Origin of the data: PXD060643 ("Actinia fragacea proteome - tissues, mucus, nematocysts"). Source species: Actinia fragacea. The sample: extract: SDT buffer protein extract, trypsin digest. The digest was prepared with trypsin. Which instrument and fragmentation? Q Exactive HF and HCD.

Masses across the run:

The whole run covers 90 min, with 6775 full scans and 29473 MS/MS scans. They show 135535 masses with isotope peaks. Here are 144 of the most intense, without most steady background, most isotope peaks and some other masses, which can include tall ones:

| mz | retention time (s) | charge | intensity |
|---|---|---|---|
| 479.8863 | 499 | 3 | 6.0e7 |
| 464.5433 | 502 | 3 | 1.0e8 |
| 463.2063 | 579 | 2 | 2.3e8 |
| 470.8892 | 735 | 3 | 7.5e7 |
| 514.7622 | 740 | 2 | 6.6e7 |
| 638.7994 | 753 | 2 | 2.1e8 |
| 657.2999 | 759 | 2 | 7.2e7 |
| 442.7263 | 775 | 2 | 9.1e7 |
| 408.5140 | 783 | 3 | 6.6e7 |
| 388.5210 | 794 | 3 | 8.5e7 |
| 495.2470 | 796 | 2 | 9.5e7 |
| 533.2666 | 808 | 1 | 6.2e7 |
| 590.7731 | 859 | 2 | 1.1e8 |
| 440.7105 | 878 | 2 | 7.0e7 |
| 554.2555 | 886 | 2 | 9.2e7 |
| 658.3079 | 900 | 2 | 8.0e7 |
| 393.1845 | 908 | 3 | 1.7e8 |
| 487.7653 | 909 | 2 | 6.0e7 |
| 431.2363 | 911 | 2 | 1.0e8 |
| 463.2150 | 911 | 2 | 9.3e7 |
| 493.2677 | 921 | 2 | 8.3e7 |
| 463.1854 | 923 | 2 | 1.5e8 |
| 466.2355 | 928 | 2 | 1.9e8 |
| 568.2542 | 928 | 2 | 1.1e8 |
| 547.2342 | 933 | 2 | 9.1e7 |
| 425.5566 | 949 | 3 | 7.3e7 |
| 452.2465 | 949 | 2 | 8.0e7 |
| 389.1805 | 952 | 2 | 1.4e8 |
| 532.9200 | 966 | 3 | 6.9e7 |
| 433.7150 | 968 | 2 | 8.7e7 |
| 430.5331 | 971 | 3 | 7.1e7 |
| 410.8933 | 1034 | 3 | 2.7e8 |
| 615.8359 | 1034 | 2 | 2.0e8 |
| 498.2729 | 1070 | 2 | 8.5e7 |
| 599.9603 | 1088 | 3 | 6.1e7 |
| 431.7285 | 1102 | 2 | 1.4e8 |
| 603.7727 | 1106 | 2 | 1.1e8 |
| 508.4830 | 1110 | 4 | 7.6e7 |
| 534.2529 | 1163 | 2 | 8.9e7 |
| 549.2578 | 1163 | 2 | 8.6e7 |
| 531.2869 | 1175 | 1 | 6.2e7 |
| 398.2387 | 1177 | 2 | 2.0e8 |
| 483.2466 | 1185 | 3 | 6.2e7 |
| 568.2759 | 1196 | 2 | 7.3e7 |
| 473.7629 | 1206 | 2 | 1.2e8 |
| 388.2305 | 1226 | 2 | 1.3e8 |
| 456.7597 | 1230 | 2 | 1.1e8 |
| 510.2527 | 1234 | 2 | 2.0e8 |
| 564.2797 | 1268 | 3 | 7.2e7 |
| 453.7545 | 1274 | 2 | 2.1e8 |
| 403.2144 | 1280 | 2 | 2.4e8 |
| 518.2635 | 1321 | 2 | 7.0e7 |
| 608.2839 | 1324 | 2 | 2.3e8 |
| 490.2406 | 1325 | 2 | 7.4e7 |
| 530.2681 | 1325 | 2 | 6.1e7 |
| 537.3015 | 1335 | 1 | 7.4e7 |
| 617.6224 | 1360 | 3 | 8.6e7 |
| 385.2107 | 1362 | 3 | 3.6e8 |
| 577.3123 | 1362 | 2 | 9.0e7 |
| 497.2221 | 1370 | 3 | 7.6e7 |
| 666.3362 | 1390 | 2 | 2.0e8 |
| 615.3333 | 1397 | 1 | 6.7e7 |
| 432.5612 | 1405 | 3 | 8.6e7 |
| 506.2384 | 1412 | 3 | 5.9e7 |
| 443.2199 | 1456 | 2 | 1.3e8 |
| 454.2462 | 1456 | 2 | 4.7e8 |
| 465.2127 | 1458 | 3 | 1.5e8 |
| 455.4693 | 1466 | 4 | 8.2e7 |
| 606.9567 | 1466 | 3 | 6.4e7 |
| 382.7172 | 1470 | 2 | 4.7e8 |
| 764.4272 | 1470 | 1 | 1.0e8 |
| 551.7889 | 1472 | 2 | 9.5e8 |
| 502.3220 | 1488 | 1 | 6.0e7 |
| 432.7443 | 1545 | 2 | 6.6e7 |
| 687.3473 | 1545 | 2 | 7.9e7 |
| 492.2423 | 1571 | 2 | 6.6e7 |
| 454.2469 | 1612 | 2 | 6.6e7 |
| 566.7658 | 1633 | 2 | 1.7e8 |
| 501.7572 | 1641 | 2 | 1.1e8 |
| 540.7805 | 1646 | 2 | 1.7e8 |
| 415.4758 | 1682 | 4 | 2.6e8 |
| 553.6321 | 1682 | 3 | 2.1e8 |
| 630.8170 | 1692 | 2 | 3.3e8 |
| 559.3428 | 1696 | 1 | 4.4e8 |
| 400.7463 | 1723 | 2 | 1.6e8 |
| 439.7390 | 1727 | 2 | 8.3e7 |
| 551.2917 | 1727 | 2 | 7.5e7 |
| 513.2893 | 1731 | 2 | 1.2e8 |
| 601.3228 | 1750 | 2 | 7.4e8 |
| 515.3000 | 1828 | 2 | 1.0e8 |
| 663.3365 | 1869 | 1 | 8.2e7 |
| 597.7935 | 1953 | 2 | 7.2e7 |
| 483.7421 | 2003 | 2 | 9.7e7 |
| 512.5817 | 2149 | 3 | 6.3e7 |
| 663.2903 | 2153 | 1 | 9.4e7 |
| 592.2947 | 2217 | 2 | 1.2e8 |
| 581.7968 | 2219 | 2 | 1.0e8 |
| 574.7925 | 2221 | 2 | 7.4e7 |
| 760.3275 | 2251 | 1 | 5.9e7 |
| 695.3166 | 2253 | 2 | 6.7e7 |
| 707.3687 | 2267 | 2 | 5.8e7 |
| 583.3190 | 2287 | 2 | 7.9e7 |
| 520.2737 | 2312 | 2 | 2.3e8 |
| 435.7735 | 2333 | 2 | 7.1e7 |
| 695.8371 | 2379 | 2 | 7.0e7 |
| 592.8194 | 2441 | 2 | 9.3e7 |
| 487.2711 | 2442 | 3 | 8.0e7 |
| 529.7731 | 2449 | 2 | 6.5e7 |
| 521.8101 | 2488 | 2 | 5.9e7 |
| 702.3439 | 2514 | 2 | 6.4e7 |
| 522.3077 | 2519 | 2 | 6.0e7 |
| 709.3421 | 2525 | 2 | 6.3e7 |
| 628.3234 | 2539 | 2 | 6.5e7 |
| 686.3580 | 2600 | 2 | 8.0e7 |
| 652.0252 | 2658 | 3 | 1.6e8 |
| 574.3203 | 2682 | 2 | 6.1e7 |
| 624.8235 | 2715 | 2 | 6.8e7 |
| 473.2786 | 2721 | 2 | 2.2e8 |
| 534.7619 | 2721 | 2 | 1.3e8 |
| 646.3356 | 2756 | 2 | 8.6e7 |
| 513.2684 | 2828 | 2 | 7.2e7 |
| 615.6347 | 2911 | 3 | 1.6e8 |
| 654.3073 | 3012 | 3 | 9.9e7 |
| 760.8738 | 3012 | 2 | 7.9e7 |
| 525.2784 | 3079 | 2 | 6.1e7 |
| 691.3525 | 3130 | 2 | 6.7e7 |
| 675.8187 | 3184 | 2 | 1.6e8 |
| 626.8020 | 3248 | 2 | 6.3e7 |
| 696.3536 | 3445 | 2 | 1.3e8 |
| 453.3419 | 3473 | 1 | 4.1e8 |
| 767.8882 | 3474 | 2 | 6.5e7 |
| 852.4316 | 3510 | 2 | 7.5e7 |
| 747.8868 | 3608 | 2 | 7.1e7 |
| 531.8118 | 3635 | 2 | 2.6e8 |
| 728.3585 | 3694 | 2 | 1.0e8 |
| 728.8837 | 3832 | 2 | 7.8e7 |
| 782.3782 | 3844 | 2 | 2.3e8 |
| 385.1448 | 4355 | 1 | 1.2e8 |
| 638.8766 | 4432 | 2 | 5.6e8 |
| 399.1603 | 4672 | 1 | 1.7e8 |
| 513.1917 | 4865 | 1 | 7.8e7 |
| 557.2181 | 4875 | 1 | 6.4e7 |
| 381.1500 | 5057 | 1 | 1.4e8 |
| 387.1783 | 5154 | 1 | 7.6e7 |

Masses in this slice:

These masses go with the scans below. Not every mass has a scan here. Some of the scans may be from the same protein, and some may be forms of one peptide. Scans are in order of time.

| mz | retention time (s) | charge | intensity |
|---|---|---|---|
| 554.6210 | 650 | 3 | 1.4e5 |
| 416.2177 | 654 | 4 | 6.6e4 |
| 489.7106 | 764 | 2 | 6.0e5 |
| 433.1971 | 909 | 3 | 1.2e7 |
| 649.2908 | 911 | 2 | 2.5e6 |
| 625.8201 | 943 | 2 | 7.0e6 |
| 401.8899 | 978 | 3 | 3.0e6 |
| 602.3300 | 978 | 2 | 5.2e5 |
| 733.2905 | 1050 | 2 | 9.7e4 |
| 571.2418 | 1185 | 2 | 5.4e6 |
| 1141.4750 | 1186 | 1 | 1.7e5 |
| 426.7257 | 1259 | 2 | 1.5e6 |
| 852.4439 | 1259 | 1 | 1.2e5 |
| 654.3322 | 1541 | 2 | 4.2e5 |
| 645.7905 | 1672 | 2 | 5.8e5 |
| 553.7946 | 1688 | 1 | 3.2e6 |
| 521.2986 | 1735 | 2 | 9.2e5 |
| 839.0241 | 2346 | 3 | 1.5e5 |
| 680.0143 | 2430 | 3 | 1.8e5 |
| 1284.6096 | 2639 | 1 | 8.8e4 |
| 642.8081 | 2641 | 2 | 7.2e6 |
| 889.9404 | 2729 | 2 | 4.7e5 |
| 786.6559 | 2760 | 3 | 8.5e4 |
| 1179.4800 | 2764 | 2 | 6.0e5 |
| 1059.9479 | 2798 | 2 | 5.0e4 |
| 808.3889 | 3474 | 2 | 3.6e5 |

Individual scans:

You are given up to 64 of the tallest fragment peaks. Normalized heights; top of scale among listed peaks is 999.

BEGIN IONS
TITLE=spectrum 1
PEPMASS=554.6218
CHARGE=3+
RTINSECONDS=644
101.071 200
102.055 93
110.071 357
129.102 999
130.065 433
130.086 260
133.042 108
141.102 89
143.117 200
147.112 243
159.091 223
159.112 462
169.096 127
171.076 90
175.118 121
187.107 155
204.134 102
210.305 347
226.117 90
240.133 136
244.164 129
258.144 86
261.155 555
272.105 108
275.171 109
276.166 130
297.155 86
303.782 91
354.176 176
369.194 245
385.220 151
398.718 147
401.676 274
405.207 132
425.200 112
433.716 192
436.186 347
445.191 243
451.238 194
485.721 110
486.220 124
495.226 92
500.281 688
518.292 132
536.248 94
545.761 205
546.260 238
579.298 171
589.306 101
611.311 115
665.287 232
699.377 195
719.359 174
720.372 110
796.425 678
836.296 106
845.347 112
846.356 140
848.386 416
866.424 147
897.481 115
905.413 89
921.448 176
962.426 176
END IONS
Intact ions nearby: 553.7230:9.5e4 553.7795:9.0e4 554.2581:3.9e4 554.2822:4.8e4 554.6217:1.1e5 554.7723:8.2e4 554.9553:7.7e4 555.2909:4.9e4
Best candidate: KGQHQWTPAQPQQK 99%
Annotated peaks:
  147.112 y1 +K
  275.171 y2 +Q
  500.281 y4 +PQ
  699.377 y6 +AQ
  796.425 y7 +P
  398.718 y7²⁺
  897.481 y8 +T
  451.238 b4
  579.298 b5 +Q
  866.424 b7 +WT
  433.716 b7²⁺
  129.102 y1-H2O
  130.086 y1-NH3
  258.144 y2-NH3
  385.220 y3-H2O
  611.311 y5-NH3
  169.096 b2-NH3
  297.155 b3-NH3
  425.200 b7-NH3²⁺
  354.176 QPQ internal
  101.071 imm Q
  110.071 imm H
  159.091 imm W

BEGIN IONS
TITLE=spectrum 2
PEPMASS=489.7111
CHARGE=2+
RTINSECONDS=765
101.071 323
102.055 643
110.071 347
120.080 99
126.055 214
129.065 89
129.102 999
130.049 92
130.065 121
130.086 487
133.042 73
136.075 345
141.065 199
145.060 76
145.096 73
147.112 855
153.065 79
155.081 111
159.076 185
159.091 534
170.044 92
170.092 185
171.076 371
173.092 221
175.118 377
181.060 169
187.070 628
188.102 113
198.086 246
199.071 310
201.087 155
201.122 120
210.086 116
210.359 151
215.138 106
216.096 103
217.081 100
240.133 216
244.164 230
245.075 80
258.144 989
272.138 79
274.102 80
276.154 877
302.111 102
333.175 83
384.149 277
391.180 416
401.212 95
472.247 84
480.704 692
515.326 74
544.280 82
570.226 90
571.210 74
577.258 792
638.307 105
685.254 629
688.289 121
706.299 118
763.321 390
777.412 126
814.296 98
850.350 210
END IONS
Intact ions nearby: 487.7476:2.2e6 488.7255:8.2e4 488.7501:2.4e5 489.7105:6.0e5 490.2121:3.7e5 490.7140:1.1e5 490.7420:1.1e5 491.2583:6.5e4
Best candidate: QSGEWDEK 99%
Annotated peaks:
  147.112 y1 +K
  276.154 y2 +E
  391.180 y3 +D
  577.258 y4 +W
  706.299 y5 +E
  763.321 y6 +G
  850.350 y7 +S
  216.096 b2 +QS
  129.102 y1-H2O
  130.086 y1-NH3
  258.144 y2-H2O
  688.289 y5-H2O
  198.086 b2-H2O
  199.071 b2-NH3
  384.149 b4-H2O
  570.226 b5-H2O
  571.210 b5-NH3
  685.254 b6-H2O
  814.296 b7-H2O
  101.071 a1
  188.102 a2
  480.704 parent-H2O²⁺
  145.060 SG internal
  159.076 GE-CO internal
  187.070 GE internal
  217.081 DE-CO internal
  245.075 DE internal
  274.102 SGE internal
  302.111 WD internal
  102.055 imm E
  159.091 imm W

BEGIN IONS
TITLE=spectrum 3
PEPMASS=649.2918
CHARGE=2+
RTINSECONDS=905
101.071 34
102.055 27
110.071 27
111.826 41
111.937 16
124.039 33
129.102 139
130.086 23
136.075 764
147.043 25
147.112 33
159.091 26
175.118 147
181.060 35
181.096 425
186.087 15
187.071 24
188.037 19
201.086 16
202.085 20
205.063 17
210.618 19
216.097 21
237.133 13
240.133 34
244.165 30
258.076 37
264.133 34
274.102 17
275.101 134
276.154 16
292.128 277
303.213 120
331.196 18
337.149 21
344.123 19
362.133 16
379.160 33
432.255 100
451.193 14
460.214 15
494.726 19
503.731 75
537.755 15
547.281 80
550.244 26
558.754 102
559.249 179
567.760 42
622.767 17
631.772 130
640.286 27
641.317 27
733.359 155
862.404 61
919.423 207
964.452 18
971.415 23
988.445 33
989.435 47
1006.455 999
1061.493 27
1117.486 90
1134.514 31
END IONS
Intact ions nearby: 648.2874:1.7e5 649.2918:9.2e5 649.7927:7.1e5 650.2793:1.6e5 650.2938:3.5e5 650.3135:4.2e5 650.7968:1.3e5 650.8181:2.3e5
Best candidate: YQSGEWDEKR 99%
Annotated peaks:
  175.118 y1 +R
  303.213 y2 +K
  432.255 y3 +E
  547.281 y4 +D
  733.359 y5 +W
  862.404 y6 +E
  919.423 y7 +G
  460.214 y7²⁺
  1006.455 y8 +S
  503.731 y8²⁺
  1134.514 y9 +Q
  567.760 y9²⁺
  292.128 b2 +YQ
  379.160 b3 +S
  988.445 y8-H2O
  989.435 y8-NH3
  494.726 y8-H2O²⁺
  1117.486 y9-NH3
  558.754 y9-H2O²⁺
  559.249 y9-NH3²⁺
  275.101 b2-NH3
  362.133 b3-NH3
  264.133 a2
  640.286 parent-H2O²⁺
  187.071 GE internal
  216.097 QS internal
  274.102 SGE internal
  101.071 imm Q
  102.055 imm E
  136.075 imm Y
  159.091 imm W

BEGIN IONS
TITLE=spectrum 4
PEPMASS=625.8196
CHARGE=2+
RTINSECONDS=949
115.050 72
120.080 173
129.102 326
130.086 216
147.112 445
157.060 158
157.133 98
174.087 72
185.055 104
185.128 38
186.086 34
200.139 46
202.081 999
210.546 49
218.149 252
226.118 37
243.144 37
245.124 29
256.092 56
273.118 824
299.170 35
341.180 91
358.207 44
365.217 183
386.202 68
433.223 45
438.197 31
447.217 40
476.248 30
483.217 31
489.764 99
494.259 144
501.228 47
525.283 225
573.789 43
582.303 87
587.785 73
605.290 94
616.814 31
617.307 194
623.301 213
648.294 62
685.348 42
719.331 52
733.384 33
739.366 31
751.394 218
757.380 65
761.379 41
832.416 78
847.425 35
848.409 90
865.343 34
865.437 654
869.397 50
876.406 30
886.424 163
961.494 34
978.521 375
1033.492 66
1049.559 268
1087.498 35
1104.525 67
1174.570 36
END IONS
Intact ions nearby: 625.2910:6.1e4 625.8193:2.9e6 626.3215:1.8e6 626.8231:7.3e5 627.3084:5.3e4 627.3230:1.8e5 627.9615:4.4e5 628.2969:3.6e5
Best candidate: unidentified

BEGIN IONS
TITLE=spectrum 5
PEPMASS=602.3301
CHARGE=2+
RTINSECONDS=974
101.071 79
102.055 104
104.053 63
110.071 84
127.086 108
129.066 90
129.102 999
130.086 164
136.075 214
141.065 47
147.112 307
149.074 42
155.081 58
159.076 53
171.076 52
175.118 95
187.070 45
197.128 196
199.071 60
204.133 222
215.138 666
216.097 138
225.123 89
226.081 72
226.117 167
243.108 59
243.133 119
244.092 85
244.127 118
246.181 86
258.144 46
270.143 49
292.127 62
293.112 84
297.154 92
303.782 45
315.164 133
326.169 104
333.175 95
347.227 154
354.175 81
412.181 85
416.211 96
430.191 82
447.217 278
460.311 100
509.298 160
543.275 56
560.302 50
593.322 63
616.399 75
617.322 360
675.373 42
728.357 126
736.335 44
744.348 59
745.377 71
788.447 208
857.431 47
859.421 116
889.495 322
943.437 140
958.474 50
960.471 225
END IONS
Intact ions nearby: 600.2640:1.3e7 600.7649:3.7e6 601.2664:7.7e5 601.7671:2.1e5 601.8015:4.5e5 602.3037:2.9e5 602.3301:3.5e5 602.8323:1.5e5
Best candidate: ADKTGDGVITVK 99%
Annotated peaks:
  147.112 y1 +K
  246.181 y2 +V
  347.227 y3 +T
  460.311 y4 +I
  616.399 y6 +GV
  788.447 y8 +GD
  889.495 y9 +T
  509.298 y10²⁺ +K
  187.070 b2 +AD
  315.164 b3 +K
  416.211 b4 +T
  744.348 b8
  857.431 b9 +I
  958.474 b10 +T
  129.102 y1-H2O
  130.086 y1-NH3
  297.154 b3-H2O
  159.076 a2
  593.322 parent-H2O²⁺

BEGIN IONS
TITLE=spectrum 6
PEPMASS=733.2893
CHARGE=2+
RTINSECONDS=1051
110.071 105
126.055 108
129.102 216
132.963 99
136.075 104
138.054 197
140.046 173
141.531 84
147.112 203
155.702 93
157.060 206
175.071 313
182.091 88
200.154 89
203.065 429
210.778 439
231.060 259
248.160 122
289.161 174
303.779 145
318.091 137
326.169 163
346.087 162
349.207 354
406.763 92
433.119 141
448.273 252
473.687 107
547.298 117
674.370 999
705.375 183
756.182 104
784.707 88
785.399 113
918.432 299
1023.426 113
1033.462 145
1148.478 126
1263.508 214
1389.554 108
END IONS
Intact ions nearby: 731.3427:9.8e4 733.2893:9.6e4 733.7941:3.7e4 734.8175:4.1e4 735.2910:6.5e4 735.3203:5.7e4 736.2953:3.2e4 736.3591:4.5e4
Best candidate: SDDDDDEPEVTTK 99%
Annotated peaks:
  147.112 y1 +K
  248.160 y2 +T
  349.207 y3 +T
  448.273 y4 +V
  674.370 y6 +PE
  918.432 y8 +DE
  1033.462 y9 +D
  1148.478 y10 +D
  1263.508 y11 +D
  203.065 b2 +SD
  318.091 b3 +D
  433.119 b4 +D
  129.102 y1-H2O
  785.399 y7-H2O
  175.071 a2
  231.060 DD internal
  326.169 PEV internal
  346.087 DDD internal

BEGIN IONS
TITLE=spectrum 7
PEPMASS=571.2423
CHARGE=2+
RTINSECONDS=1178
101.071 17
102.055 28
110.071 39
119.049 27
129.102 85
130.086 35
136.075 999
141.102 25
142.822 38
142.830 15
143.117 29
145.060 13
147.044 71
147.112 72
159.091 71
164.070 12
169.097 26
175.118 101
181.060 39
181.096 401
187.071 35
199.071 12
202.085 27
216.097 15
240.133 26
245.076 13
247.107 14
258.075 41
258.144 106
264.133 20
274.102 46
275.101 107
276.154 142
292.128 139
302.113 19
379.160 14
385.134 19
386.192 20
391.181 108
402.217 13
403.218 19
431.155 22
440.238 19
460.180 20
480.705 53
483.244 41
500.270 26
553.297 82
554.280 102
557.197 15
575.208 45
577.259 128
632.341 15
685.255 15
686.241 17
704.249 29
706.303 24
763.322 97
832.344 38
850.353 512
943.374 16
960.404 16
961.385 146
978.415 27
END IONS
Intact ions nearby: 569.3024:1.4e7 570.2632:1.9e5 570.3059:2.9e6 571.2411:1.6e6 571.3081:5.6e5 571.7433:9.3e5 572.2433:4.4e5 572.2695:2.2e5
Against scan 3, the neutral mass is about 156.10 Da lighter. Recurring here: scan 3's b2 and b3. Moved by the same mass: that scan's y2 to 147.112 (y1 here), y3 to 276.154 (y2 here), y4 to 391.181 (y3 here), y5 to 577.259 (y4 here), y6 to 706.303 (y5 here).
Best candidate: YQSGEWDEK 99%
Annotated peaks:
  147.112 y1 +K
  276.154 y2 +E
  391.181 y3 +D
  577.259 y4 +W
  706.303 y5 +E
  763.322 y6 +G
  850.353 y7 +S
  978.415 y8 +Q
  292.128 b2 +YQ
  379.160 b3 +S
  129.102 y1-H2O
  130.086 y1-NH3
  258.144 y2-H2O
  832.344 y7-H2O
  960.404 y8-H2O
  961.385 y8-NH3
  480.705 y8-H2O²⁺
  275.101 b2-NH3
  264.133 a2
  145.060 SG internal
  187.071 GE internal
  216.097 QS internal
  245.076 DE internal
  274.102 SGE internal
  302.113 WD internal
  431.155 EWD internal
  460.180 SGEW internal
  101.071 imm Q
  102.055 imm E
  136.075 imm Y
  159.091 imm W

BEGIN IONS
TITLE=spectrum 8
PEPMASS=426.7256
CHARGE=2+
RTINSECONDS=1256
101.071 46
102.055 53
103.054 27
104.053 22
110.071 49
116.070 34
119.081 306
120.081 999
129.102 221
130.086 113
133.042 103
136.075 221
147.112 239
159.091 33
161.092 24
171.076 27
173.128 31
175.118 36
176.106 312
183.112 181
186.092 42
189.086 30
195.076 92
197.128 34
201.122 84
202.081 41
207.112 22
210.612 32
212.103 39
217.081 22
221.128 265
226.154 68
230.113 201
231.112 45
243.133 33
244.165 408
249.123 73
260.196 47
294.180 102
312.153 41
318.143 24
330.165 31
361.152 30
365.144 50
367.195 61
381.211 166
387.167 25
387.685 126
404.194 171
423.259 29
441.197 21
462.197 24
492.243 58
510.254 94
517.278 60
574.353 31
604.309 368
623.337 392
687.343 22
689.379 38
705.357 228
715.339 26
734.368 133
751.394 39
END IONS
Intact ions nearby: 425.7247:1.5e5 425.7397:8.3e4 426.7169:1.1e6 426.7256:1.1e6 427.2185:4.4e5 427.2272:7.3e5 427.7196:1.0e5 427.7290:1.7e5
Best candidate: TQLESFK 99%
Annotated peaks:
  147.112 y1 +K
  294.180 y2 +F
  381.211 y3 +S
  510.254 y4 +E
  623.337 y5 +L
  751.394 y6 +Q
  230.113 b2 +TQ
  129.102 y1-H2O
  130.086 y1-NH3
  492.243 y4-H2O
  734.368 y6-NH3
  367.195 y6-H2O²⁺
  212.103 b2-H2O
  312.153 LES-H2O internal
  330.165 LES internal
  101.071 imm Q
  102.055 imm E
  120.081 imm F

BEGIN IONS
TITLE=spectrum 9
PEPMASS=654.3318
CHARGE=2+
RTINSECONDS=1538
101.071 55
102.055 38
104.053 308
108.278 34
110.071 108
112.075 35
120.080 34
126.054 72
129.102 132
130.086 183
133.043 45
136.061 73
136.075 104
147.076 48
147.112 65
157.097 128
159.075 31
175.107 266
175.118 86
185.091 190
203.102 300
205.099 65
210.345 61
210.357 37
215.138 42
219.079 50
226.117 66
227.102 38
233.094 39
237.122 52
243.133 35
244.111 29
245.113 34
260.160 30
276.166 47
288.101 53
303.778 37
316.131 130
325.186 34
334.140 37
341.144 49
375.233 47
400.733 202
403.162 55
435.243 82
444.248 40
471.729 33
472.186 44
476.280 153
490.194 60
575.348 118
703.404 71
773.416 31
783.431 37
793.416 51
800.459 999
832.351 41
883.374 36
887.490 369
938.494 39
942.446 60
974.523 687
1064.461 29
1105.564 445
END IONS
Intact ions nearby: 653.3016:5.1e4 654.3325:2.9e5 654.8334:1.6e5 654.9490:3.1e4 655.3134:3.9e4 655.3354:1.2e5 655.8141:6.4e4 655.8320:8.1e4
Best candidate: TTMSSPQVTVTR 99%
Annotated peaks:
  175.118 y1 +R
  276.166 y2 +T
  375.233 y3 +V
  476.280 y4 +T
  575.348 y5 +V
  703.404 y6 +Q
  800.459 y7 +P
  400.733 y7²⁺
  887.490 y8 +S
  444.248 y8²⁺
  974.523 y9 +S
  1105.564 y10 +M
  203.102 b2 +TT
  334.140 b3 +M
  783.431 y7-NH3
  435.243 y8-H2O²⁺
  185.091 b2-H2O
  316.131 b3-H2O
  403.162 b4-H2O
  490.194 b5-H2O
  175.107 a2
  205.099 TM-CO internal
  219.079 MS internal
  226.117 PQ internal
  233.094 TM internal
  325.186 PQV internal
  101.071 imm Q
  104.053 imm M

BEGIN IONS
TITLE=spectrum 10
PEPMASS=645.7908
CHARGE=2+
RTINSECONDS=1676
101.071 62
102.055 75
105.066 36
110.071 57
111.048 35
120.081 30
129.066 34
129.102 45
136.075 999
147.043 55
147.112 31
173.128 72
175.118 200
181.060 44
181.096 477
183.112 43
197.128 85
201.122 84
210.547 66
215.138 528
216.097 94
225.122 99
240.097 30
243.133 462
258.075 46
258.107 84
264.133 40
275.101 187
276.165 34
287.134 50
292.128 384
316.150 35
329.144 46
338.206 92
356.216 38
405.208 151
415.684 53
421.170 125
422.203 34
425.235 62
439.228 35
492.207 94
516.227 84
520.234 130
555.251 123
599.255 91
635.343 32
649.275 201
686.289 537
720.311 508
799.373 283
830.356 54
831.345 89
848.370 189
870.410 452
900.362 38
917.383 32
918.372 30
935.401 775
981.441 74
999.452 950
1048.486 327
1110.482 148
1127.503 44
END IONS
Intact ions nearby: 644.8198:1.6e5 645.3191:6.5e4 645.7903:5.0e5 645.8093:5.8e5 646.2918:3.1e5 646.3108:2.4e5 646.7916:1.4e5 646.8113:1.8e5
Best candidate: YQEAISC[Carbamidomethyl]YTR 99%
Annotated peaks:
  175.118 y1 +R
  276.165 y2 +T
  439.228 y3 +Y
  599.255 y4 +C[Carbamidomethyl]
  686.289 y5 +S
  799.373 y6 +I
  870.410 y7 +A
  999.452 y8 +E
  1127.503 y9 +Q
  292.128 b2 +YQ
  421.170 b3 +E
  492.207 b4 +A
  422.203 y3-NH3
  981.441 y8-H2O
  1110.482 y9-NH3
  555.251 y9-H2O²⁺
  275.101 b2-NH3
  264.133 a2
  173.128 IS-CO internal
  183.112 IS-H2O internal
  201.122 IS internal
  240.097 QE-H2O internal
  258.107 QE internal
  329.144 QEA internal
  101.071 imm Q
  102.055 imm E
  136.075 imm Y
Further peaks fit a co-eluting peptide: ELLSQAEDTER/2 at m/z 645.81, with b2 243.133, b3 356.216, y3 405.208, y4 520.234, y5 649.275, y6 720.311, y7 848.370, y8 935.401, y9 1048.486

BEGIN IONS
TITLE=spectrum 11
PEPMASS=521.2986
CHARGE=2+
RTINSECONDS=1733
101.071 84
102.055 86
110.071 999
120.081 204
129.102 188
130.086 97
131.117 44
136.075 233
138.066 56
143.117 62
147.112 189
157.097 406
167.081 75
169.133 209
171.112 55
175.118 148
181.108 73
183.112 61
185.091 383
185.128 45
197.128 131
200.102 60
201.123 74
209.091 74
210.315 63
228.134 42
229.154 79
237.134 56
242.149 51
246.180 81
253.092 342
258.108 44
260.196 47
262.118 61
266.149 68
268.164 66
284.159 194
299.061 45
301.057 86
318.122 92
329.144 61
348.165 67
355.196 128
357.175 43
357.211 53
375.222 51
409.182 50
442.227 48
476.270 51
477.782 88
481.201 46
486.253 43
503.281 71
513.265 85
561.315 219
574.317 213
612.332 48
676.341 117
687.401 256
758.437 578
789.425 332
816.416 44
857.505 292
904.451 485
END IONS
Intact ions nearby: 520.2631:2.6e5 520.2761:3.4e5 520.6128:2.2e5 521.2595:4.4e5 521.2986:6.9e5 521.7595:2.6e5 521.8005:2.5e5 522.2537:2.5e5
Best candidate: SPVALAQEVK 99%
Annotated peaks:
  147.112 y1 +K
  246.180 y2 +V
  375.222 y3 +E
  503.281 y4 +Q
  574.317 y5 +A
  687.401 y6 +L
  758.437 y7 +A
  857.505 y8 +V
  477.782 y9²⁺ +P
  185.091 b2 +SP
  284.159 b3 +V
  355.196 b4 +A
  129.102 y1-H2O
  130.086 y1-NH3
  229.154 y2-NH3
  357.211 y3-H2O
  486.253 y4-NH3
  167.081 b2-H2O
  266.149 b3-H2O
  157.097 a2
  268.164 PVA internal
  329.144 AQE internal
  357.175 QEV internal
  442.227 LAQE internal
  101.071 imm Q
  102.055 imm E

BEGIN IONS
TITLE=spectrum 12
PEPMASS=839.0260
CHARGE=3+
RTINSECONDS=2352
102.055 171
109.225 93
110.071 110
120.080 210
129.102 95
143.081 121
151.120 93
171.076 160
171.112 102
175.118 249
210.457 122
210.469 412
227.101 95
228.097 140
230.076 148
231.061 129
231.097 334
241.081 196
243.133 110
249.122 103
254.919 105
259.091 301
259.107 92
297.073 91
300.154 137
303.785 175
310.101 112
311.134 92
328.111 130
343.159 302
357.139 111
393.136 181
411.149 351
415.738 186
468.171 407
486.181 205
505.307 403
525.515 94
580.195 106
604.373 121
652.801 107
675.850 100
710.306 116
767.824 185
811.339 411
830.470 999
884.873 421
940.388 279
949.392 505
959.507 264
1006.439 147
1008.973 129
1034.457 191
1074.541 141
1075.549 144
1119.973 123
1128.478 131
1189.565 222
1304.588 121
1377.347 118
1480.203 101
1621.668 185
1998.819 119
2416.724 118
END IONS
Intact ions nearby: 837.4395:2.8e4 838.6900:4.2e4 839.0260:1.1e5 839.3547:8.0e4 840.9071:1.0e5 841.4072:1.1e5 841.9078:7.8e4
Best candidate: EESTGLEFSDDDDDEPEVTTKR isolated at M+1 99%
Annotated peaks:
  175.118 y1 +R
  505.307 y4 +TTK
  604.373 y5 +V
  830.470 y7 +PE
  415.738 y7²⁺
  959.507 y8 +E
  1074.541 y9 +D
  1189.565 y10 +D
  1304.588 y11 +D
  652.801 y11²⁺
  710.306 y12²⁺ +D
  767.824 y13²⁺ +D
  1621.668 y14 +S
  811.339 y14²⁺
  884.873 y15²⁺ +F
  949.392 y16²⁺ +E
  1034.457 y18²⁺ +GL
  1128.478 y20²⁺ +ST
  259.091 b2 +EE
  940.388 y16-H2O²⁺
  1119.973 y20-NH3²⁺
  241.081 b2-H2O
  328.111 b3-H2O
  486.181 b5-H2O
  102.055 a1
  231.097 a2
  171.112 GL internal
  227.101 EP internal
  231.061 DD internal
  243.133 LE internal
  300.154 GLE internal
  120.080 imm F
  1075.549 y9 13C

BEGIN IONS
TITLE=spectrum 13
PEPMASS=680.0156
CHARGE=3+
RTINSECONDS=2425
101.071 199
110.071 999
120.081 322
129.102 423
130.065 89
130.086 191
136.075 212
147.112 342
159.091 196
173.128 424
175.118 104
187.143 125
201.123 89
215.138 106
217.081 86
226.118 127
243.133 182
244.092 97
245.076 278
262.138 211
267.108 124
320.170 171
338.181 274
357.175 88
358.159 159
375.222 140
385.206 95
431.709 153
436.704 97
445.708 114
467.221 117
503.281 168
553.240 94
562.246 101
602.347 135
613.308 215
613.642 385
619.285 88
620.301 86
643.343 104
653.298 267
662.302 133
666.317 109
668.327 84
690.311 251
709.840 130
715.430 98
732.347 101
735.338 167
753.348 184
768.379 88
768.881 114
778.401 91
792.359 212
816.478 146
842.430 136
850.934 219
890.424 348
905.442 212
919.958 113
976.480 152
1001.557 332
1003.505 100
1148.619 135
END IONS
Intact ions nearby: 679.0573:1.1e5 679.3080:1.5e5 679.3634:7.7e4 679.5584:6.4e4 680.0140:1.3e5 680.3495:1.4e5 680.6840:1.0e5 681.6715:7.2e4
Best candidate: SLHEQASHFGQTLVQLDK 99%
Annotated peaks:
  147.112 y1 +K
  262.138 y2 +D
  375.222 y3 +L
  503.281 y4 +Q
  602.347 y5 +V
  715.430 y6 +L
  816.478 y7 +T
  1001.557 y9 +GQ
  1148.619 y10 +F
  643.343 y11²⁺ +H
  850.934 y15²⁺
  613.308 y16³⁺ +H
  201.123 b2 +SL
  338.181 b3 +H
  467.221 b4 +E
  666.317 b6 +QA
  753.348 b7 +S
  445.708 b8²⁺ +H
  662.302 b12²⁺
  768.379 b14²⁺ +LV
  129.102 y1-H2O
  130.086 y1-NH3
  320.170 b3-H2O
  735.338 b7-H2O
  436.704 b8-H2O²⁺
  653.298 b12-H2O²⁺
  709.840 b13-H2O²⁺
  173.128 a2
  187.143 TL-CO internal
  215.138 TL internal
  267.108 HE internal
  357.175 QLD internal
  101.071 imm Q
  110.071 imm H
  120.081 imm F
  613.642 y16³⁺ 13C
  768.881 b14²⁺ 13C
Further peaks fit a co-eluting peptide: AALEALGSC[Carbamidomethyl]LNNK/2 at m/z 680.85, with b4 385.206, y7 792.359, y8 905.442, y9 976.480

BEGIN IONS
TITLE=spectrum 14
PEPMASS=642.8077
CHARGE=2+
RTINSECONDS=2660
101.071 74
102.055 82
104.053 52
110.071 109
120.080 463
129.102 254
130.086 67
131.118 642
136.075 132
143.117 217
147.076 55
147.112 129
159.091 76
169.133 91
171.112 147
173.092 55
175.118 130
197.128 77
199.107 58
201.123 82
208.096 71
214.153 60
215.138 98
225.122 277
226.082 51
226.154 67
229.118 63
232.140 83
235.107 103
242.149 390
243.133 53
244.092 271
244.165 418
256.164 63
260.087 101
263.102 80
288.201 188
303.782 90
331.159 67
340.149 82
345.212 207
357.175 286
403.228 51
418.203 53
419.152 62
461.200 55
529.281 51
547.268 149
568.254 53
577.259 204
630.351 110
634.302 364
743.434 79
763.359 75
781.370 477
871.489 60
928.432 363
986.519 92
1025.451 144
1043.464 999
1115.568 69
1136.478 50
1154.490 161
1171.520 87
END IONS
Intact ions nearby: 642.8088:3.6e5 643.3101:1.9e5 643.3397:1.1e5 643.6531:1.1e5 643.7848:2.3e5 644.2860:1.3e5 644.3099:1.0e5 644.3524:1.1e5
Best candidate: LQDFFSSDTPK 99%
Annotated peaks:
  147.112 y1 +K
  244.165 y2 +P
  345.212 y3 +T
  547.268 y5 +SD
  634.302 y6 +S
  781.370 y7 +F
  928.432 y8 +F
  1043.464 y9 +D
  1171.520 y10 +Q
  242.149 b2 +LQ
  357.175 b3 +D
  129.102 y1-H2O
  130.086 y1-NH3
  226.154 y2-H2O
  763.359 y7-H2O
  1025.451 y9-H2O
  1154.490 y10-NH3
  577.259 y10-H2O²⁺
  225.122 b2-NH3
  340.149 b3-NH3
  214.153 a2
  171.112 TP-CO internal
  199.107 TP internal
  235.107 FS internal
  244.092 QD internal
  263.102 DF internal
  101.071 imm Q
  120.080 imm F

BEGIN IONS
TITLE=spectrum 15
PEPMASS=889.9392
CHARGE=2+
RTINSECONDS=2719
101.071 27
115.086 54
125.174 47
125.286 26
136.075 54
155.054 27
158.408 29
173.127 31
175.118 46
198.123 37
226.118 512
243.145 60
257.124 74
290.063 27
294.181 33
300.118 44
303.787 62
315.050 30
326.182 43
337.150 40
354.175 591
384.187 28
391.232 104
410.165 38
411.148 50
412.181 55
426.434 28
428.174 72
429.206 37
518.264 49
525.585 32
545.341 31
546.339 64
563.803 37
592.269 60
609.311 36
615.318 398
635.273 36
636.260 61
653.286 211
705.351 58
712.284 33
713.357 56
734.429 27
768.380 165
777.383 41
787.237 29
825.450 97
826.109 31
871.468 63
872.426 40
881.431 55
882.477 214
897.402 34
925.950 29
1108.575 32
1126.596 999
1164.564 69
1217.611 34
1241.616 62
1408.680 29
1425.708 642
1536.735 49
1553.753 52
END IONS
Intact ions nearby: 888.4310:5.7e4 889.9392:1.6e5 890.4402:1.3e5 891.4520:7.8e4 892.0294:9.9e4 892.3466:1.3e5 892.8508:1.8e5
Best candidate: PQQPSDPFGPIPGSQAR 99%
Annotated peaks:
  175.118 y1 +R
  518.264 y5
  615.318 y6 +P
  825.450 y8 +PI
  882.477 y9 +G
  1126.596 y11 +PF
  563.803 y11²⁺
  1241.616 y12 +D
  1425.708 y14 +PS
  713.357 y14²⁺
  1553.753 y15 +Q
  777.383 y15²⁺
  226.118 b2 +PQ
  354.175 b3 +Q
  653.286 b6 +PSD
  897.402 b8 +PF
  1164.564 b11 +GPI
  1108.575 y11-H2O
  1408.680 y14-NH3
  1536.735 y15-NH3
  768.380 y15-H2O²⁺
  337.150 b3-NH3
  635.273 b6-H2O
  636.260 b6-NH3
  198.123 a2
  326.182 a3
  881.431 parent-NH3²⁺
  257.124 QQ internal
  300.118 PSD internal
  428.174 QPSD internal
  101.071 imm Q

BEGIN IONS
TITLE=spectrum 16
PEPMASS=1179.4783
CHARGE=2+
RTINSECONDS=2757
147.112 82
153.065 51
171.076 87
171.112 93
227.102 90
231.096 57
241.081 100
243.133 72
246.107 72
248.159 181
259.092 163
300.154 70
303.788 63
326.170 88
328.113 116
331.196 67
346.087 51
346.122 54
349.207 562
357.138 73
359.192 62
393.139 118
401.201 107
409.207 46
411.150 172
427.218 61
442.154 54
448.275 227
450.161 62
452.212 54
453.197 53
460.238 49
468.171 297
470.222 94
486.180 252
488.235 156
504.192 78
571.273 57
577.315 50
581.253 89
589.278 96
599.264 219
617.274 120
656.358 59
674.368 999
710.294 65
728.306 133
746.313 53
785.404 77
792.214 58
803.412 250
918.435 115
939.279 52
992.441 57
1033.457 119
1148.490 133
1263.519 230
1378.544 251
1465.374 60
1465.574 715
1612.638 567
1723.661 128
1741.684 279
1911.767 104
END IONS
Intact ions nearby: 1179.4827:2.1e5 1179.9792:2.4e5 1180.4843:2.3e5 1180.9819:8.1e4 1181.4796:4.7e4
Compared with scan 6, this peptide measures about 892.38 Da heavier. Shared peaks include that scan's y2, y3, y4, y6, y8, y9, y10 and y11.
Best candidate: EESTGLEFSDDDDDEPEVTTK 99%
Annotated peaks:
  147.112 y1 +K
  248.159 y2 +T
  349.207 y3 +T
  448.275 y4 +V
  577.315 y5 +E
  674.368 y6 +P
  803.412 y7 +E
  918.435 y8 +D
  1033.457 y9 +D
  1148.490 y10 +D
  1263.519 y11 +D
  1378.544 y12 +D
  1465.574 y13 +S
  1612.638 y14 +F
  1741.684 y15 +E
  259.092 b2 +EE
  346.122 b3 +S
  504.192 b5 +TG
  617.274 b6 +L
  746.313 b7 +E
  331.196 y3-H2O
  656.358 y6-H2O
  785.404 y7-H2O
  1723.661 y15-H2O
  241.081 b2-H2O
  328.113 b3-H2O
  486.180 b5-H2O
  599.264 b6-H2O
  728.306 b7-H2O
  231.096 a2
  589.278 a6
  171.112 GL internal
  227.102 EP internal
  243.133 LE internal
  246.107 STG internal
  300.154 GLE internal
  326.170 PEV internal
  346.087 DDD internal
  359.192 STGL internal
  401.201 TGLE internal
  427.218 PEVT internal

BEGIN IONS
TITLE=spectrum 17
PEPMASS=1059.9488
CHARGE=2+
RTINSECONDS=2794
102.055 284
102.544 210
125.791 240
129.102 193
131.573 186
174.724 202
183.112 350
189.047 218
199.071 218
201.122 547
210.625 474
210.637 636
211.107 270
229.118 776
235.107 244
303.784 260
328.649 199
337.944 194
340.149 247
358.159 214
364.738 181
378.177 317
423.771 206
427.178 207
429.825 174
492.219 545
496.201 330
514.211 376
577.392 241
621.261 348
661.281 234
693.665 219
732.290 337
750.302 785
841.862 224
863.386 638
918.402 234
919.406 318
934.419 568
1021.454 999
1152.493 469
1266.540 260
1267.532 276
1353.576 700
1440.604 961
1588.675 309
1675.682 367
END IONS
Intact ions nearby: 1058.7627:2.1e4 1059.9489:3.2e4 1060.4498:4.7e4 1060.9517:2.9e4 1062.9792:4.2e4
Best candidate: EVESSFSSNMSAIEENC[Carbamidomethyl]AK 99%
Annotated peaks:
  378.177 y3 +C[Carbamidomethyl]AK
  492.219 y4 +N
  621.261 y5 +E
  750.302 y6 +E
  863.386 y7 +I
  934.419 y8 +A
  1021.454 y9 +S
  1152.493 y10 +M
  1266.540 y11 +N
  1353.576 y12 +S
  1440.604 y13 +S
  229.118 b2 +EV
  358.159 b3 +E
  129.102 y1-H2O
  732.290 y6-H2O
  211.107 b2-H2O
  340.149 b3-H2O
  427.178 b4-H2O
  514.211 b5-H2O
  661.281 b6-H2O
  102.055 a1
  201.122 a2
  235.107 SF internal

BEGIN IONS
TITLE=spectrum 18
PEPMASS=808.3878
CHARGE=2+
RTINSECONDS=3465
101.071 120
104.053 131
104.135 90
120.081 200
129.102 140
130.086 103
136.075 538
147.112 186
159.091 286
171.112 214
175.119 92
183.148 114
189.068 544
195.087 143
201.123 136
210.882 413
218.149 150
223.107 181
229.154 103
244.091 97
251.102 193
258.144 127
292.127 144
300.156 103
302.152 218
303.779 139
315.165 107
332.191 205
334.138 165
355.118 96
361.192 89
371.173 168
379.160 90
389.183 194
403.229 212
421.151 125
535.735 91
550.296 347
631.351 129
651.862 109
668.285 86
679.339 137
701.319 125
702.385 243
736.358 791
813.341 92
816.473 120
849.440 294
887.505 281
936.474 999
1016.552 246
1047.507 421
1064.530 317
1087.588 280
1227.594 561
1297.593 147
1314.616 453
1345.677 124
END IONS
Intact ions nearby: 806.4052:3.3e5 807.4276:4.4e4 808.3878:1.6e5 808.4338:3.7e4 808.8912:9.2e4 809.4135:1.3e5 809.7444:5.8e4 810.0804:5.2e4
Best candidate: no peptide assigned

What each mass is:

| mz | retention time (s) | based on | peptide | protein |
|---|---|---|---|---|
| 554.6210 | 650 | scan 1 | KGQHQWTPAQPQQK | Phosphatidylinositol-binding clathrin assembly protein LAP-like (A0A6P8HNZ9) |
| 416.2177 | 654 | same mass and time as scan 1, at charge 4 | KGQHQWTPAQPQQK | Phosphatidylinositol-binding clathrin assembly protein LAP-like (A0A6P8HNZ9) |
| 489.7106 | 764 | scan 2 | QSGEWDEK | Calcyphosin-like protein (A0A6P8ICR7) |
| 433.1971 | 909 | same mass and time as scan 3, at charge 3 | YQSGEWDEKR | Calcyphosin-like protein (A0A6P8ICR7) |
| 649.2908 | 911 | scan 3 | YQSGEWDEKR | Calcyphosin-like protein (A0A6P8ICR7) |
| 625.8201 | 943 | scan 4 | unlabelled | - |
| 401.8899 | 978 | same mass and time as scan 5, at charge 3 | ADKTGDGVITVK | Calcyphosin-like protein (A0A6P8ICR7) |
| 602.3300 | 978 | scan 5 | ADKTGDGVITVK | Calcyphosin-like protein (A0A6P8ICR7) |
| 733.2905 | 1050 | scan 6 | SDDDDDEPEVTTK | Major antigen-like (A0A6P8ILG1) |
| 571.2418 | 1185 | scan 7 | YQSGEWDEK | Calcyphosin-like protein (A0A6P8ICR7) |
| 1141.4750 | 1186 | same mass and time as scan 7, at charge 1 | YQSGEWDEK | Calcyphosin-like protein (A0A6P8ICR7) |
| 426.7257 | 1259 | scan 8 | TQLESFK | Dynactin subunit 2-B-like (A0A6P8IH23) |
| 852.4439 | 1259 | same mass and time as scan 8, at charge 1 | TQLESFK | Dynactin subunit 2-B-like (A0A6P8IH23) |
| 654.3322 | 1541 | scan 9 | TTMSSPQVTVTR | Major antigen-like (A0A6P8ILG1) |
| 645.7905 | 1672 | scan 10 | YQEAISC[Carbamidomethyl]YTR | Small glutamine-rich tetratricopeptide repeat-containing protein alpha-like (A0A6P8J2Y9) |
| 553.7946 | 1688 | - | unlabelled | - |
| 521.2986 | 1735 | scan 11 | SPVALAQEVK | Dynactin subunit 2-B-like (A0A6P8IH23) |
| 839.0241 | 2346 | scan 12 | EESTGLEFSDDDDDEPEVTTKR isolated at M+1 | Major antigen-like (A0A6P8ILG1) |
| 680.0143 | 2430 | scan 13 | SLHEQASHFGQTLVQLDK | Dynactin subunit 2-B-like (A0A6P8IH23) |
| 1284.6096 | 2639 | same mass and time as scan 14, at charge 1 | LQDFFSSDTPK | Major antigen-like (A0A6P8ILG1) |
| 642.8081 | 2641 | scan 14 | LQDFFSSDTPK | Major antigen-like (A0A6P8ILG1) |
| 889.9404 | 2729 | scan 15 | PQQPSDPFGPIPGSQAR | Phosphatidylinositol-binding clathrin assembly protein LAP-like (A0A6P8HNZ9) |
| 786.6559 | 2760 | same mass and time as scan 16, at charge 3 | EESTGLEFSDDDDDEPEVTTK | Major antigen-like (A0A6P8ILG1) |
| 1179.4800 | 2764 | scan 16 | EESTGLEFSDDDDDEPEVTTK | Major antigen-like (A0A6P8ILG1) |
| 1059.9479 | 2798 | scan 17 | EVESSFSSNMSAIEENC[Carbamidomethyl]AK | Dynactin subunit 2-B-like (A0A6P8IH23) |
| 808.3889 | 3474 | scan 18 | unlabelled | - |

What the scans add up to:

- Scans 1 and 15: 2 peptides of Phosphatidylinositol-binding clathrin assembly protein LAP-like (LOC116291322, A0A6P8HNZ9, Actinia tenebrosa). These scans cover residues 540-553 and 625-641 of its 642 residues.
- Scans 2, 3, 5 and 7: 4 peptides of Calcyphosin-like protein (LOC116299150, A0A6P8ICR7, Actinia tenebrosa). These scans cover residues 121-132 and 146-155 of its 206 residues.
- Scans 6, 9, 12, 14 and 16: 5 peptides of Major antigen-like (LOC116302485, A0A6P8ILG1, Actinia tenebrosa). These scans cover residues 2739-2750 and 2792-2824 of its 2835 residues.
- Scans 8, 11, 13 and 17: 4 peptides of Dynactin subunit 2-B-like (LOC116301145, A0A6P8IH23, Actinia tenebrosa). These scans cover residues 135-144, 180-186, 337-354 and 372-390 of its 405 residues.